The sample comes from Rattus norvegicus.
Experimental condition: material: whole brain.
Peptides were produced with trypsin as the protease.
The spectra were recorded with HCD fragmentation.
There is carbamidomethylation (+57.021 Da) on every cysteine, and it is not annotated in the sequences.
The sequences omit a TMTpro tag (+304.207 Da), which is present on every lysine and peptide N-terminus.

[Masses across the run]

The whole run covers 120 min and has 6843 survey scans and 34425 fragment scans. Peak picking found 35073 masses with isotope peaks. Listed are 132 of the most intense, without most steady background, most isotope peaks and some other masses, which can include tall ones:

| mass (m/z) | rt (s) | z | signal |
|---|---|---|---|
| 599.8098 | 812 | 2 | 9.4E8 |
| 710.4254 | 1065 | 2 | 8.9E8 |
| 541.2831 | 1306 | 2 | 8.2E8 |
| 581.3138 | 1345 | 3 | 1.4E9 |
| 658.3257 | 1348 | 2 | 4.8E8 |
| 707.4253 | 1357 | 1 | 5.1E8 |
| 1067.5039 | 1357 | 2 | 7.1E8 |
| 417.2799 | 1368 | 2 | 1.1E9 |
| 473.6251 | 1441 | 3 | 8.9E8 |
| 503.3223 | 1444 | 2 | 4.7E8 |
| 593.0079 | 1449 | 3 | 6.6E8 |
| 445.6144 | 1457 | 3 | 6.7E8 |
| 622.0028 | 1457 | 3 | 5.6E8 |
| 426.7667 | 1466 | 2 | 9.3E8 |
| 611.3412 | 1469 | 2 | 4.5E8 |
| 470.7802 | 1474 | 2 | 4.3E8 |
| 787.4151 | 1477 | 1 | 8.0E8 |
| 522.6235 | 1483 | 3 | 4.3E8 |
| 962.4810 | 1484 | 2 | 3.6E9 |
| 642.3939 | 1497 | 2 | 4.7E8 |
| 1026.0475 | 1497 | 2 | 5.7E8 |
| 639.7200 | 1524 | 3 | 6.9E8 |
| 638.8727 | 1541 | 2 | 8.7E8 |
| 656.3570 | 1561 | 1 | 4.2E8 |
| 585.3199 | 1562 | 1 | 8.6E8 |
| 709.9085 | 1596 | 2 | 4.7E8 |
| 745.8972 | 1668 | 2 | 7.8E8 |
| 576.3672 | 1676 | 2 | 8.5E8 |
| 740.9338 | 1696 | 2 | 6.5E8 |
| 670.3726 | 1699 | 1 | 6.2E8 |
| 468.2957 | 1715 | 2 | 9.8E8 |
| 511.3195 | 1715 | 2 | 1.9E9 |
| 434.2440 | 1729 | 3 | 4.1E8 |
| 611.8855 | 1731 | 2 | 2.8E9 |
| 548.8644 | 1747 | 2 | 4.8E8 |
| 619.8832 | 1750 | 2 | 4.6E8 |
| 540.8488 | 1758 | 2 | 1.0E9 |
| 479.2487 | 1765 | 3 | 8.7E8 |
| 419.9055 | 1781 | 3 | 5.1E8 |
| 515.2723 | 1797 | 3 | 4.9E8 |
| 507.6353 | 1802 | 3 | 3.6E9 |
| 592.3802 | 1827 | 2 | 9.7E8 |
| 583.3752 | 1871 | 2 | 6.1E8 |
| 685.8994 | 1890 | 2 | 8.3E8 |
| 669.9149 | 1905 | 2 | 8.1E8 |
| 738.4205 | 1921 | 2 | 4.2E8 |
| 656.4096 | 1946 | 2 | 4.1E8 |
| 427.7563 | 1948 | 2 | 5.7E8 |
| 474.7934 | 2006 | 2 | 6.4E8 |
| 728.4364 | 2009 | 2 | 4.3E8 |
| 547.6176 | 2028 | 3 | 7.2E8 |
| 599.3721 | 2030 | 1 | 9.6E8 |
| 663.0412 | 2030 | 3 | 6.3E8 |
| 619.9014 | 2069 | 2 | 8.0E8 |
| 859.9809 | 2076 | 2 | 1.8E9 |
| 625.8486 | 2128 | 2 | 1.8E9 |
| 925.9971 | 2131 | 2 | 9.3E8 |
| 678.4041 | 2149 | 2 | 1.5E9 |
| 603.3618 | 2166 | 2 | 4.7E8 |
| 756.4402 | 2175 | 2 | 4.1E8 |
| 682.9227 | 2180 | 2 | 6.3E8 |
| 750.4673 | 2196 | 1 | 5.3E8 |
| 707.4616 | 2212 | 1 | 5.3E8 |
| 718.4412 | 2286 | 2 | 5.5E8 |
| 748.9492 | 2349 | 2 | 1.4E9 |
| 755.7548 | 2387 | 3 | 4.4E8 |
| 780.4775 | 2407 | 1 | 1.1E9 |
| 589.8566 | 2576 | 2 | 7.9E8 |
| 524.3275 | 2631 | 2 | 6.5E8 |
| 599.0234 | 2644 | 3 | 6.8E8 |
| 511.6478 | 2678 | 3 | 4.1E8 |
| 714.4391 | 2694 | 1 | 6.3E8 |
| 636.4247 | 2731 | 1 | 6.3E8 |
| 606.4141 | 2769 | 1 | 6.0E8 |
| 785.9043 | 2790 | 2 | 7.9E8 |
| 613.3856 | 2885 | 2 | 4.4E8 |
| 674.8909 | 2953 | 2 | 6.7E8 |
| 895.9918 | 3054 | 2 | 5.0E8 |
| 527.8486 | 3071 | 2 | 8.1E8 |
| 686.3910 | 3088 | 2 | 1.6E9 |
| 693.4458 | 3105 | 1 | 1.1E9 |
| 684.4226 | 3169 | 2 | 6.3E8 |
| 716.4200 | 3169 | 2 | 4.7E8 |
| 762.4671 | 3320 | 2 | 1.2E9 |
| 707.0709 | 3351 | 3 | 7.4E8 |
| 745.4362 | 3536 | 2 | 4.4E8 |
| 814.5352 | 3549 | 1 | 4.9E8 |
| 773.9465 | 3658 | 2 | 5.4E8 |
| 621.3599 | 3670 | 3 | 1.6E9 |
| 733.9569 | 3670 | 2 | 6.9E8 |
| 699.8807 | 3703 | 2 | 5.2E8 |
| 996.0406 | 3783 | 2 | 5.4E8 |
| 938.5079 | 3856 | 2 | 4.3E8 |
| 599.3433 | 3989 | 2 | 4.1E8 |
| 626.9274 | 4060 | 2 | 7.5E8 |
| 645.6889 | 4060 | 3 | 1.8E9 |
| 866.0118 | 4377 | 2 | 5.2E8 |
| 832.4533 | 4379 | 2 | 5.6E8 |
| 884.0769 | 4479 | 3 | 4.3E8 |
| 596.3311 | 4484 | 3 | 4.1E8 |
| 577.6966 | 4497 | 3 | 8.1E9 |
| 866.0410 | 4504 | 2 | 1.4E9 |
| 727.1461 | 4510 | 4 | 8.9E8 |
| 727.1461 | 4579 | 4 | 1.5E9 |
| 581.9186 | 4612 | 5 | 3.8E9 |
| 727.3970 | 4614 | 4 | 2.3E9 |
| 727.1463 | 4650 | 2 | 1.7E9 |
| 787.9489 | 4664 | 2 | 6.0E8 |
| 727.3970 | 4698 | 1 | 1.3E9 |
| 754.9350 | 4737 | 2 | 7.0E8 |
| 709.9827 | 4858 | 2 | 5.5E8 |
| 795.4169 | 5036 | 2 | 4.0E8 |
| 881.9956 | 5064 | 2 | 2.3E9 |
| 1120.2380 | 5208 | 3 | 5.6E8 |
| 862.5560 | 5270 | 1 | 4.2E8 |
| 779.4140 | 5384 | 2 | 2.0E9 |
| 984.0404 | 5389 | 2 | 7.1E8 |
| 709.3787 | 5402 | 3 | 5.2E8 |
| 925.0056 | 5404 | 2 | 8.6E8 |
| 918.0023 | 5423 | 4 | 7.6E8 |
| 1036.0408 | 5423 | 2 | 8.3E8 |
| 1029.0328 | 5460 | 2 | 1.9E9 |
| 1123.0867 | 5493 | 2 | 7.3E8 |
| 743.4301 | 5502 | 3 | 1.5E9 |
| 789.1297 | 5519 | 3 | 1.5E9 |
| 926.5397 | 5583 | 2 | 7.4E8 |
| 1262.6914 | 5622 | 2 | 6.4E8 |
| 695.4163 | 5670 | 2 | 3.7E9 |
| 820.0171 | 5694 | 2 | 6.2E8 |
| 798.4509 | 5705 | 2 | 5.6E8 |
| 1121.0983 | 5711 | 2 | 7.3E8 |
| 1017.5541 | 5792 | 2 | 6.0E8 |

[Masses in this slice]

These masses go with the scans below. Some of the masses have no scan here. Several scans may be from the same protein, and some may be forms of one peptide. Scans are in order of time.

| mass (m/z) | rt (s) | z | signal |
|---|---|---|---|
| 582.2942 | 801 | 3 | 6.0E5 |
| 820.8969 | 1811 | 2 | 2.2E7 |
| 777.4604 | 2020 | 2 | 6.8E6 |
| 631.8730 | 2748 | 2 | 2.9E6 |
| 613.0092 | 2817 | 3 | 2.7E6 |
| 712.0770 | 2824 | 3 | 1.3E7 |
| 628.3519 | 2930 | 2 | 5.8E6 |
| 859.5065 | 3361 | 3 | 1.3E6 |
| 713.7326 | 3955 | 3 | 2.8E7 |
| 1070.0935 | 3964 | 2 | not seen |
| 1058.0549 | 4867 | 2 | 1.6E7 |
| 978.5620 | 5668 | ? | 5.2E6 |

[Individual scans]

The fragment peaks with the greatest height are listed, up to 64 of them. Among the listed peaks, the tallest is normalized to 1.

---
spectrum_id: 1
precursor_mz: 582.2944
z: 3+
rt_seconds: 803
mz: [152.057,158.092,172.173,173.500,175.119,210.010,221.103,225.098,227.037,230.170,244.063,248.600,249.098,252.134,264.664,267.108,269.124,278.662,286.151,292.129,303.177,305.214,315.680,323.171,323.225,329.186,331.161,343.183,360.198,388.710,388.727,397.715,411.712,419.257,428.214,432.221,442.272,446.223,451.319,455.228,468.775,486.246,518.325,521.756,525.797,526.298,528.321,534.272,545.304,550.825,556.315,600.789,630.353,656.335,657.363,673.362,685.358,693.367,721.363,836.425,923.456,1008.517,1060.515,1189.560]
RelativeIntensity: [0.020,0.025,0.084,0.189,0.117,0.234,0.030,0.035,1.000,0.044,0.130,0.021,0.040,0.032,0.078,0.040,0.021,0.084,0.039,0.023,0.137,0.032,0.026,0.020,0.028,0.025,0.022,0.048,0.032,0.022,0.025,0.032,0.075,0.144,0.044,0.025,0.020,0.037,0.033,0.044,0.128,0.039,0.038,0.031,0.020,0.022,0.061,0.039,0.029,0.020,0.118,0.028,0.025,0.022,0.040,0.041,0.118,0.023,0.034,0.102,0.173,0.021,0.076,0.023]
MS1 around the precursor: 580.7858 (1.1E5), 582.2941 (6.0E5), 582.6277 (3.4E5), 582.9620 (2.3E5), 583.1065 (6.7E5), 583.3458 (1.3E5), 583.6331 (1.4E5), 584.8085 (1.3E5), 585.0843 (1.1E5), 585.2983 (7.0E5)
Peaks accounted for:
mz,ion
175.119,y1 +R
303.177,y2 +Q
432.221,y3 +E
545.304,y4 +L
673.362,y5 +Q
836.425,y6 +Y
923.456,y7 +S
1060.515,y8 +H
1189.560,y9 +E
419.257,b1 +N
556.315,b2 +H
278.662,b2(2+)
685.358,b3 +E
343.183,b3(2+)
411.712,b4(2+) +H
455.228,b5(2+) +S
600.789,b7(2+) +YQ
158.092,y1-NH3
286.151,y2-NH3
656.335,y5-NH3
521.756,y8-H2O(2+)
446.223,b5-H2O(2+)
528.321,a2
657.363,a3
305.214,tag ion
Peptide call: NHEHSYQLEQR
Match probability: 0.99

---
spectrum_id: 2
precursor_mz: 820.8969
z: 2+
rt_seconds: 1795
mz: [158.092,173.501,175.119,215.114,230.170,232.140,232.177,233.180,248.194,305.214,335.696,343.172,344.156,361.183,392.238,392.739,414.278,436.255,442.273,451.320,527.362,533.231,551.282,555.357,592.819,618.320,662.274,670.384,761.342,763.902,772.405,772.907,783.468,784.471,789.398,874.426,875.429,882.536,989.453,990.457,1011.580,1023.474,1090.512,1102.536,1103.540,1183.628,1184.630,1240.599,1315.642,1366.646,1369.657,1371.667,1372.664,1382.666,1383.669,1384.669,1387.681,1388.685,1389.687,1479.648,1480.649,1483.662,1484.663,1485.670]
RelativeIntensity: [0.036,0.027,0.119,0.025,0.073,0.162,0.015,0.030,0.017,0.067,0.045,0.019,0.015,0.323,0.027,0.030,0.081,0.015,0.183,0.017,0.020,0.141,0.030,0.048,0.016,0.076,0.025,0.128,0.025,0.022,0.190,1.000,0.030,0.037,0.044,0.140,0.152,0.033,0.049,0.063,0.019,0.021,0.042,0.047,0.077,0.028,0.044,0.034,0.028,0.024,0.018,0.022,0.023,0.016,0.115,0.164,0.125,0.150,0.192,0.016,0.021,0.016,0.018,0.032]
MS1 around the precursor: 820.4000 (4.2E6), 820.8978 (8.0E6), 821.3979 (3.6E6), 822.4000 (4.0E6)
Peaks accounted for:
mz,ion
175.119,y1 +R
618.320,y5
1090.512,y10
436.255,b1 +M
551.282,b2 +D
1023.474,b7
158.092,y1-NH3
305.214,tag ion
Peptide call: MDATANDITNDR
Match probability: 0.90

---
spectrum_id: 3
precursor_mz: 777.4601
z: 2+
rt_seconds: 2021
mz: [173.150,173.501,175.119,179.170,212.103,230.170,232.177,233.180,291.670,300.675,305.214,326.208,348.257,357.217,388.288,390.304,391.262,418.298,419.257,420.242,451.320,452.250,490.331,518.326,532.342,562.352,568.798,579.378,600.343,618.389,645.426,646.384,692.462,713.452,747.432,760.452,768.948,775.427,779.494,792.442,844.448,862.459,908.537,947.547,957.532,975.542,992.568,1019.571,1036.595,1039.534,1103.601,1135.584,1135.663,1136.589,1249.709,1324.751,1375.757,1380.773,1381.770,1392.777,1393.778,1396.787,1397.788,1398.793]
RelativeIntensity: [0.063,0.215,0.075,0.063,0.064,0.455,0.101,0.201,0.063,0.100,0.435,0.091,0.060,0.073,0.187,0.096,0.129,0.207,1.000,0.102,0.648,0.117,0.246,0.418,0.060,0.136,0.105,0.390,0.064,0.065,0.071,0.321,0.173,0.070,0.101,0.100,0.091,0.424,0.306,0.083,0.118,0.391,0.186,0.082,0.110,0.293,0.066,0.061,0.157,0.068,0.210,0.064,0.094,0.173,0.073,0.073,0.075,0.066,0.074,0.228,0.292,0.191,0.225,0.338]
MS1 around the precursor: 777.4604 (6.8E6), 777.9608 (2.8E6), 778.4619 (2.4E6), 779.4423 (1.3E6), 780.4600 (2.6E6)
Peaks accounted for:
mz,ion
451.320,y1 +K
579.378,y2 +Q
692.462,y3 +L
779.494,y4 +S
908.537,y5 +E
1036.595,y6 +Q
1135.663,y7 +V
419.257,b1 +N
518.326,b2 +V
646.384,b3 +Q
775.427,b4 +E
862.459,b5 +S
975.542,b6 +L
1103.601,b7 +Q
562.352,y2-NH3
1019.571,y6-NH3
844.448,b5-H2O
957.532,b6-H2O
391.262,a1
490.331,a2
618.389,a3
747.432,a4
947.547,a6
768.948,p-NH3(2+)
305.214,tag ion
Peptide call: NVQESLQK
Match probability: 0.99

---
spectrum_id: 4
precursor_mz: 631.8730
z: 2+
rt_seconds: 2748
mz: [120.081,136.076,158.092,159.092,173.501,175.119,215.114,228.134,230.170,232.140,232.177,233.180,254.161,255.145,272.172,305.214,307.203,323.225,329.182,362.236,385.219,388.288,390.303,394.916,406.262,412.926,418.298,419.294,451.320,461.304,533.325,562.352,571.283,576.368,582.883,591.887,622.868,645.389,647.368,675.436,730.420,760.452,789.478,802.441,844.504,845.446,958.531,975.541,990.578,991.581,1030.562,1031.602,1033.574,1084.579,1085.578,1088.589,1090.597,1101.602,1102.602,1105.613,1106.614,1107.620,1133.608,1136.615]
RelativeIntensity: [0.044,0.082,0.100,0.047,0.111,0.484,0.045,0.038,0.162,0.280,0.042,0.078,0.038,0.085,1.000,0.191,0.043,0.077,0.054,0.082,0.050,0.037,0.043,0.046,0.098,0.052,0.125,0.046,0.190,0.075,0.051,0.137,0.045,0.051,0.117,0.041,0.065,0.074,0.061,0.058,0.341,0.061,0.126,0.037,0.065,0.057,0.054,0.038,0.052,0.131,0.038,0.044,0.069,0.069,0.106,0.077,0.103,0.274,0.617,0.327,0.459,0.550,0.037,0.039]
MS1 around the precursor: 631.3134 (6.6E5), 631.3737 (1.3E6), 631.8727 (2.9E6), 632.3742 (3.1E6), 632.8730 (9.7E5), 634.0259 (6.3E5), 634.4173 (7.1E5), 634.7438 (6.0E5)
Peaks accounted for:
mz,ion
175.119,y1 +R
730.420,y8
845.446,y9 +D
418.298,b1 +I
533.325,b2 +D
647.368,b4 +GG
760.452,b5 +I
975.541,b8 +TGG
158.092,y1-NH3
385.219,y4-NH3
390.303,a1
562.352,a3
622.868,p-H2O(2+)
305.214,tag ion
Peptide call: IDGGITGGLR
Match probability: 0.99

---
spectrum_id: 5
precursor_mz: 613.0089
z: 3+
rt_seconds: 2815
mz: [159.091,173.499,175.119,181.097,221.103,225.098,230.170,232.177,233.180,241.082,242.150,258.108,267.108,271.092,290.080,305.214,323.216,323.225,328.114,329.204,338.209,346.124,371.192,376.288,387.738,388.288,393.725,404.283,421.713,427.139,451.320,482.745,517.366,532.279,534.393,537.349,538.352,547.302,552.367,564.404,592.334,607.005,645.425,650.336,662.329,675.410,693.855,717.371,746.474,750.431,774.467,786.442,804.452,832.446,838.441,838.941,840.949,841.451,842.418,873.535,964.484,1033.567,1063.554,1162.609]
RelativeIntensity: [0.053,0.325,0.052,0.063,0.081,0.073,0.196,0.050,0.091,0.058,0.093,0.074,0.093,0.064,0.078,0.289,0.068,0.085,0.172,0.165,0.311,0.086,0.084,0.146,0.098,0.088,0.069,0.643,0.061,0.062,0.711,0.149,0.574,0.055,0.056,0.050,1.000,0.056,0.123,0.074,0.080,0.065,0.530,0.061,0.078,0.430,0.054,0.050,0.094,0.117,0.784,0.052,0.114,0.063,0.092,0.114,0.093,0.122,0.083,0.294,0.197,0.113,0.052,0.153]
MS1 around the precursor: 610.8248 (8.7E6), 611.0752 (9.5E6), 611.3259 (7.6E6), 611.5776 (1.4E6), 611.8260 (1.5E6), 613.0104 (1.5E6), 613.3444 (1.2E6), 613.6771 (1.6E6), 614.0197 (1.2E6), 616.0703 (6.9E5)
Peaks accounted for:
mz,ion
451.320,y1 +K
538.352,y2 +S
675.410,y3 +H
338.209,y3(2+)
804.452,y4 +E
964.484,y5 +C
482.745,y5(2+)
1063.554,y6 +V
532.279,y6(2+)
717.371,y9(2+) +LQE
404.283,b1 +V
517.366,b2 +L
645.425,b3 +Q
774.467,b4 +E
873.535,b5 +V
1033.567,b6 +C
1162.609,b7 +E
650.336,b8(2+) +H
693.855,b9(2+) +S
329.204,y3-H2O(2+)
786.442,y4-H2O
393.725,y4-H2O(2+)
376.288,a1
746.474,a4
607.005,p-H2O(3+)
225.098,int(HS)
242.150,int(LQ)
258.108,int(QE)
267.108,int(EH)
290.080,int(CE)
371.192,int(LQE)
427.139,int(CEH)
305.214,tag ion
Peptide call: VLQEVCEHSK
Match probability: 0.99

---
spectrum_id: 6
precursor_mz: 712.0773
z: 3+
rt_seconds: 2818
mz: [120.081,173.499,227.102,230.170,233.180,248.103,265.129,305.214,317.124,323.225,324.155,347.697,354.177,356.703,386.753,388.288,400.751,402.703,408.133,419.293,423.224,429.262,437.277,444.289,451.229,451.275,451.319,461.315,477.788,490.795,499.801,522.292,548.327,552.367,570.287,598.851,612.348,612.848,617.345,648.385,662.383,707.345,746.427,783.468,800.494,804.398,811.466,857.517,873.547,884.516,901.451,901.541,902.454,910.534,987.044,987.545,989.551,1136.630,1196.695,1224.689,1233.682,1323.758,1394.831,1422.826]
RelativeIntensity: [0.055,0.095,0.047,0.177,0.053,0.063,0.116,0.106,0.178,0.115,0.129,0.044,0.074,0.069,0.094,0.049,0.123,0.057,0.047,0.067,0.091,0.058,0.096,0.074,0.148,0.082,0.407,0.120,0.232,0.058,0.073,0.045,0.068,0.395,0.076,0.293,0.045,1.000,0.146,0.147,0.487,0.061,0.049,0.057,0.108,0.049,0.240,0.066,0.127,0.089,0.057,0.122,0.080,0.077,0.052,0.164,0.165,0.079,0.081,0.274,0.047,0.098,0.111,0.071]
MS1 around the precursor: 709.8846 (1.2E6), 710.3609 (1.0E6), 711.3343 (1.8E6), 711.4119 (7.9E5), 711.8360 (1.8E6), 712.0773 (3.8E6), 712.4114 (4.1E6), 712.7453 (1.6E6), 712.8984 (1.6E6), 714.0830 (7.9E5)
Peaks accounted for:
mz,ion
451.319,y1 +K
552.367,y2 +T
356.703,y3(2+) +C
811.466,y4 +V
910.534,y5 +V
1136.630,y7 +PE
1233.682,y8 +P
617.345,y8(2+)
461.315,b1 +R
800.494,b4 +PLE
400.751,b4(2+)
901.541,b5 +T
451.275,b5(2+)
499.801,b6(2+) +P
548.327,b7(2+) +P
1224.689,b8 +E
612.848,b8(2+)
1323.758,b9 +V
662.383,b9(2+)
1422.826,b10 +V
347.697,y3-H2O(2+)
783.468,b4-NH3
884.516,b5-NH3
490.795,b6-H2O(2+)
873.547,a5
1196.695,a8
1394.831,a10
227.102,int(PE)
324.155,int(PPE)
423.224,int(PPEV)
522.292,int(PPEVV)
305.214,tag ion
Peptide call: RPLETPPEVVCTK
Match probability: 0.99

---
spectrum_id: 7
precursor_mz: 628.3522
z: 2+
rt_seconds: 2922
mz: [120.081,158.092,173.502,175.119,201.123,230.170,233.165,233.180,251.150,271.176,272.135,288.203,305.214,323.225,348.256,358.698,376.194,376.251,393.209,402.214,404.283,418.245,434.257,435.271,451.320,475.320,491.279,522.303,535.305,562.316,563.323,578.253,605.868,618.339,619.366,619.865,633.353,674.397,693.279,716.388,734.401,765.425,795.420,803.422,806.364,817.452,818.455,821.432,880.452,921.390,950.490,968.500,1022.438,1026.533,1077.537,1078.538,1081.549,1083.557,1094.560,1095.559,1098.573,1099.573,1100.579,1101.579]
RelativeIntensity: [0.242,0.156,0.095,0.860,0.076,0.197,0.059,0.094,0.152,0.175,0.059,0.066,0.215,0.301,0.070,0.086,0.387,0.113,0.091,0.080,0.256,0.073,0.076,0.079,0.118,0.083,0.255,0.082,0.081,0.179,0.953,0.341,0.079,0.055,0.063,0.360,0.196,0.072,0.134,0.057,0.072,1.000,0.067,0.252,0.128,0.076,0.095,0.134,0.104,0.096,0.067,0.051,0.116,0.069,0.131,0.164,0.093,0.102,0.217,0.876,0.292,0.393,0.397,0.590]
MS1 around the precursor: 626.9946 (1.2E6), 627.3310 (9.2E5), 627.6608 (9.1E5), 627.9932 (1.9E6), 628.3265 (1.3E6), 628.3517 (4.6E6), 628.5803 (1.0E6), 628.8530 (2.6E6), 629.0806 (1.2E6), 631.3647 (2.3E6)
Peaks accounted for:
mz,ion
175.119,y1 +R
288.203,y2 +L
435.271,y3 +F
522.303,y4 +S
765.425,y7 +AAT
880.452,y8 +D
376.251,b1 +A
491.279,b2 +D
562.316,b3 +A
633.353,b4 +A
734.401,b5 +T
821.432,b6 +S
968.500,b7 +F
158.092,y1-NH3
271.176,y2-NH3
418.245,y3-NH3
716.388,b5-H2O
803.422,b6-H2O
950.490,b7-H2O
348.256,a1
120.081,immonium F
305.214,tag ion
Peptide call: ADAATSFLR
Match probability: 0.99

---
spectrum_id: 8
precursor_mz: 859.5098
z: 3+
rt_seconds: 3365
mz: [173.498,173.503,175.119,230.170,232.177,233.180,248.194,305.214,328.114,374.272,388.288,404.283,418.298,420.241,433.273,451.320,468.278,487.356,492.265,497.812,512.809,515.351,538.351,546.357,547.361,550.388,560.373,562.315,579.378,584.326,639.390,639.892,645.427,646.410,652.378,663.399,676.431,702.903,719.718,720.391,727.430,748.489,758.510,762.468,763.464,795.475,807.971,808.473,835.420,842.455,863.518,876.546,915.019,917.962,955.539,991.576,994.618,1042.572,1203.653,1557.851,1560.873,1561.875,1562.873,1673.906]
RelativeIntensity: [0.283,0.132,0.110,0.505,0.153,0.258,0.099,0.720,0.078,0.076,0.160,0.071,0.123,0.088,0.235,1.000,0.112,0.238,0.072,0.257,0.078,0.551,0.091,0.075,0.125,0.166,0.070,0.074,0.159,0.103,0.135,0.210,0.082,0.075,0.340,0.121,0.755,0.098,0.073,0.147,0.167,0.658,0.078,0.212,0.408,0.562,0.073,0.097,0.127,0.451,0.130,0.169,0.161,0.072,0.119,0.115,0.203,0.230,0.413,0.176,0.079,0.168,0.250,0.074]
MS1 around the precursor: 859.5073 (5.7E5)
Peaks accounted for:
mz,ion
451.320,y1 +K
550.388,y2 +V
748.489,y4 +PT
863.518,y5 +D
433.273,b1 +Q
562.315,b2 +E
994.618,b3 +K
497.812,b3(2+)
652.378,b6(2+) +PPD
702.903,b7(2+) +T
807.971,b9(2+) +PI
915.019,b11(2+) +VD
305.214,tag ion
808.473,b9(2+) iso1
Peptide call: QEKPPDTPIVDPTVK
Match probability: 0.99

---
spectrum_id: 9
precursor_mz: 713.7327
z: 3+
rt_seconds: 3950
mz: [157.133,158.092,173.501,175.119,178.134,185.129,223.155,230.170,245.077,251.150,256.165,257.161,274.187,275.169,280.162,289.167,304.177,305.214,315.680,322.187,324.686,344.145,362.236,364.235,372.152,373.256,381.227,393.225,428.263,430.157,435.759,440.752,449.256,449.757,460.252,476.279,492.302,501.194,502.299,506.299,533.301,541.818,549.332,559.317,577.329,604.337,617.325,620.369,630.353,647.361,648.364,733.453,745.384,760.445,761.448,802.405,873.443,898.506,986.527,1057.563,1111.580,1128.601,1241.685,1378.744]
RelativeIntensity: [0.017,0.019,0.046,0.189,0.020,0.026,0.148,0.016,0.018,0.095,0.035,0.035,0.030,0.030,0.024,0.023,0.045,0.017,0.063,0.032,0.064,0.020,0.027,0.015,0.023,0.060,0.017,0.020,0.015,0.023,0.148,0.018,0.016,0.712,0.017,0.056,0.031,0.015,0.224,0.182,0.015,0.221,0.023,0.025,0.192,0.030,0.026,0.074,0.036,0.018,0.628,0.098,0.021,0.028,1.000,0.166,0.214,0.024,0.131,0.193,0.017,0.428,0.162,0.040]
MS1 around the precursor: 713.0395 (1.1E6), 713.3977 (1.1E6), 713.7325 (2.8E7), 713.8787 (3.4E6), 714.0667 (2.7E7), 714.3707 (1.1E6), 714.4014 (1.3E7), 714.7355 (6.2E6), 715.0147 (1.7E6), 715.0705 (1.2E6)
Peaks accounted for:
mz,ion
175.119,y1 +R
274.187,y2 +V
373.256,y3 +V
502.299,y4 +E
617.325,y5 +D
745.384,y6 +Q
802.405,y7 +G
873.443,y8 +A
986.527,y9 +L
1057.563,y10 +A
1128.601,y11 +A
1241.685,y12 +I
1378.744,y13 +H
362.236,b1 +G
476.279,b2 +N
577.329,b3 +T
648.364,b4 +A
761.448,b5 +L
898.506,b6 +H
449.757,b6(2+)
506.299,b7(2+) +I
541.818,b8(2+) +A
158.092,y1-NH3
257.161,y2-NH3
1111.580,y11-NH3
559.317,b3-H2O
630.353,b4-H2O
440.752,b6-H2O(2+)
533.301,b8-NH3(2+)
549.332,a3
620.369,a4
733.453,a5
157.133,int(AL-CO)
185.129,int(AL)
223.155,int(LH-CO)
245.077,int(DE)
251.150,int(LH)
256.165,int(IAA)
322.187,int(ALH)
344.145,int(DEV)
364.235,int(LHI)
372.152,int(AGQD)
393.225,int(HIAA)
430.157,int(GQDE)
305.214,tag ion
Peptide call: GNTALHIAALAGQDEVVR
Match probability: 0.99

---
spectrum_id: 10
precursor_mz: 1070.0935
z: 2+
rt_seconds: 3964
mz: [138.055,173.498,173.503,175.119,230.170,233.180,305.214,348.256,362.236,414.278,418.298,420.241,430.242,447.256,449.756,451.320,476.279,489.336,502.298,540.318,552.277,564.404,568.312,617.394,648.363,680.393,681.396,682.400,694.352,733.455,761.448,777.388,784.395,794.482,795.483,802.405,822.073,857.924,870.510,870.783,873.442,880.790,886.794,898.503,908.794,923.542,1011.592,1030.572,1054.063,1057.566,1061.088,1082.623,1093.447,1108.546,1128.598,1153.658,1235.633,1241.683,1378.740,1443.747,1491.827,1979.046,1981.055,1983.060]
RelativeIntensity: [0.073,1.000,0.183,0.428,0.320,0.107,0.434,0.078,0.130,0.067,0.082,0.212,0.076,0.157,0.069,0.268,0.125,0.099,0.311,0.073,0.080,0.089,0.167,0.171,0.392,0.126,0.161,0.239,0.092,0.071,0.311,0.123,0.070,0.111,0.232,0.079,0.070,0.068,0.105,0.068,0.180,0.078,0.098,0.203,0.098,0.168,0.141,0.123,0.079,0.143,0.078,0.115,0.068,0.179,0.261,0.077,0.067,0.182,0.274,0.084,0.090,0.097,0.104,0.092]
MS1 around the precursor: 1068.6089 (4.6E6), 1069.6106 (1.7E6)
Same neutral mass as scan 9, in a different charge state and at about the same time. Recurring here: scan 9's y1, y4, y7, y8, y10, y11, y12 and y13.
Peaks accounted for:
mz,ion
175.119,y1 +R
502.298,y4 +EVV
802.405,y7 +GQD
873.442,y8 +A
1057.566,y10 +AL
1128.598,y11 +A
1241.683,y12 +I
1378.740,y13 +H
1491.827,y14 +L
362.236,b1 +G
476.279,b2 +N
648.363,b4 +TA
761.448,b5 +L
898.503,b6 +H
1011.592,b7 +I
1082.623,b8 +A
1153.658,b9 +A
784.395,y7-H2O
733.455,a5
870.510,a6
1061.088,p-H2O(2+)
305.214,tag ion
Peptide call: GNTALHIAALAGQDEVVR
Match probability: 0.99

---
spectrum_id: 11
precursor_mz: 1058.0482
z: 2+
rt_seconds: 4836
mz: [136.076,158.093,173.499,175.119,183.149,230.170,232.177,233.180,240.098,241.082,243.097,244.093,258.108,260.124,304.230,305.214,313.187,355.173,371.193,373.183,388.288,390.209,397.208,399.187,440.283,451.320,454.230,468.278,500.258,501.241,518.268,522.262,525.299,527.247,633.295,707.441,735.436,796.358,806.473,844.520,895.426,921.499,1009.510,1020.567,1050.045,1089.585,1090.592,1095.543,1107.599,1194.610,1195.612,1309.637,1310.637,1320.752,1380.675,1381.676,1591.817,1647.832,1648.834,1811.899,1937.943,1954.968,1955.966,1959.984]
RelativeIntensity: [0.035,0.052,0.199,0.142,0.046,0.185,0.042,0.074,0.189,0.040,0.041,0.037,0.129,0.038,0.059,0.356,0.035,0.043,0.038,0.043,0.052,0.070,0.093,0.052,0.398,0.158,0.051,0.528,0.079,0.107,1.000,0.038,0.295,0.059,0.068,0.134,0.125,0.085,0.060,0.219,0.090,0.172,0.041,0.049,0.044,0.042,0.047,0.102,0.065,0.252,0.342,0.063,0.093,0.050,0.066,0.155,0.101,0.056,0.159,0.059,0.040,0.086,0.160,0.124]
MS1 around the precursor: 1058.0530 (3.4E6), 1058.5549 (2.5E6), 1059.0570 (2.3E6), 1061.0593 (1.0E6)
Peaks accounted for:
mz,ion
175.119,y1 +R
390.209,y3 +QS
518.268,y4 +Q
633.295,y5 +D
796.358,y6 +Y
895.426,y7 +V
1095.543,y9 +SI
1194.610,y10 +V
1309.637,y11 +D
1380.675,y12 +A
1647.832,y15 +GPI
468.278,b1 +Y
525.299,b2 +G
735.436,b4 +PI
806.473,b5 +A
921.499,b6 +D
1020.567,b7 +V
1107.599,b8 +S
158.093,y1-NH3
373.183,y3-NH3
500.258,y4-H2O
501.241,y4-NH3
1089.585,b8-H2O
440.283,a1
707.441,a4
244.093,int(DQ)
397.208,int(PIAD)
136.076,immonium Y
305.214,tag ion
1090.592,b8-H2O iso1
1195.612,y10 iso1
1310.637,y11 iso1
Peptide call: YGPIADVSIVYDQQSR
Match probability: 0.90

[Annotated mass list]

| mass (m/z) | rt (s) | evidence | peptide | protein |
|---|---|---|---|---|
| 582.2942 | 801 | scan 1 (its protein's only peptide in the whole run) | NHEHSYQLEQR | Ankib1 (rests on one peptide) |
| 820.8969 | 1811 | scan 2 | MDATANDITNDR | Pdia4 |
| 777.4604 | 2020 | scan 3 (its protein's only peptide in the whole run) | NVQESLQK | Rock1 (rests on one peptide) |
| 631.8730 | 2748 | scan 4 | IDGGITGGLR | Chd5 |
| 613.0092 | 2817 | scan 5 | VLQEVCEHSK | Ripor1 |
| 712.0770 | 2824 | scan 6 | RPLETPPEVVCTK | Nova2 |
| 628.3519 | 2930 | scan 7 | ADAATSFLR | Ank1 |
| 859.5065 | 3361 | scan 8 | QEKPPDTPIVDPTVK | Chd5 |
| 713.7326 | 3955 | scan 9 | GNTALHIAALAGQDEVVR | Ank1 |
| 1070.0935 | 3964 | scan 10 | GNTALHIAALAGQDEVVR | Ank1 |
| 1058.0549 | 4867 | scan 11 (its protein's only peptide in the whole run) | YGPIADVSIVYDQQSR | Tra2b (rests on one peptide) |
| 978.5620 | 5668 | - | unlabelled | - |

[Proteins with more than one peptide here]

- Scans 4 and 8: 2 peptides of Chromodomain-helicase-DNA-binding protein 5 (Chd5, D3ZD32). These scans cover residues 669-683 and 1068-1077 of its 1948 residues.
- Scans 7, 9 and 10: 2 peptides of Ankyrin 1 (Ank1, A0A8I5ZJ94). These scans cover residues 43-51 and 111-128 of its 1908 residues.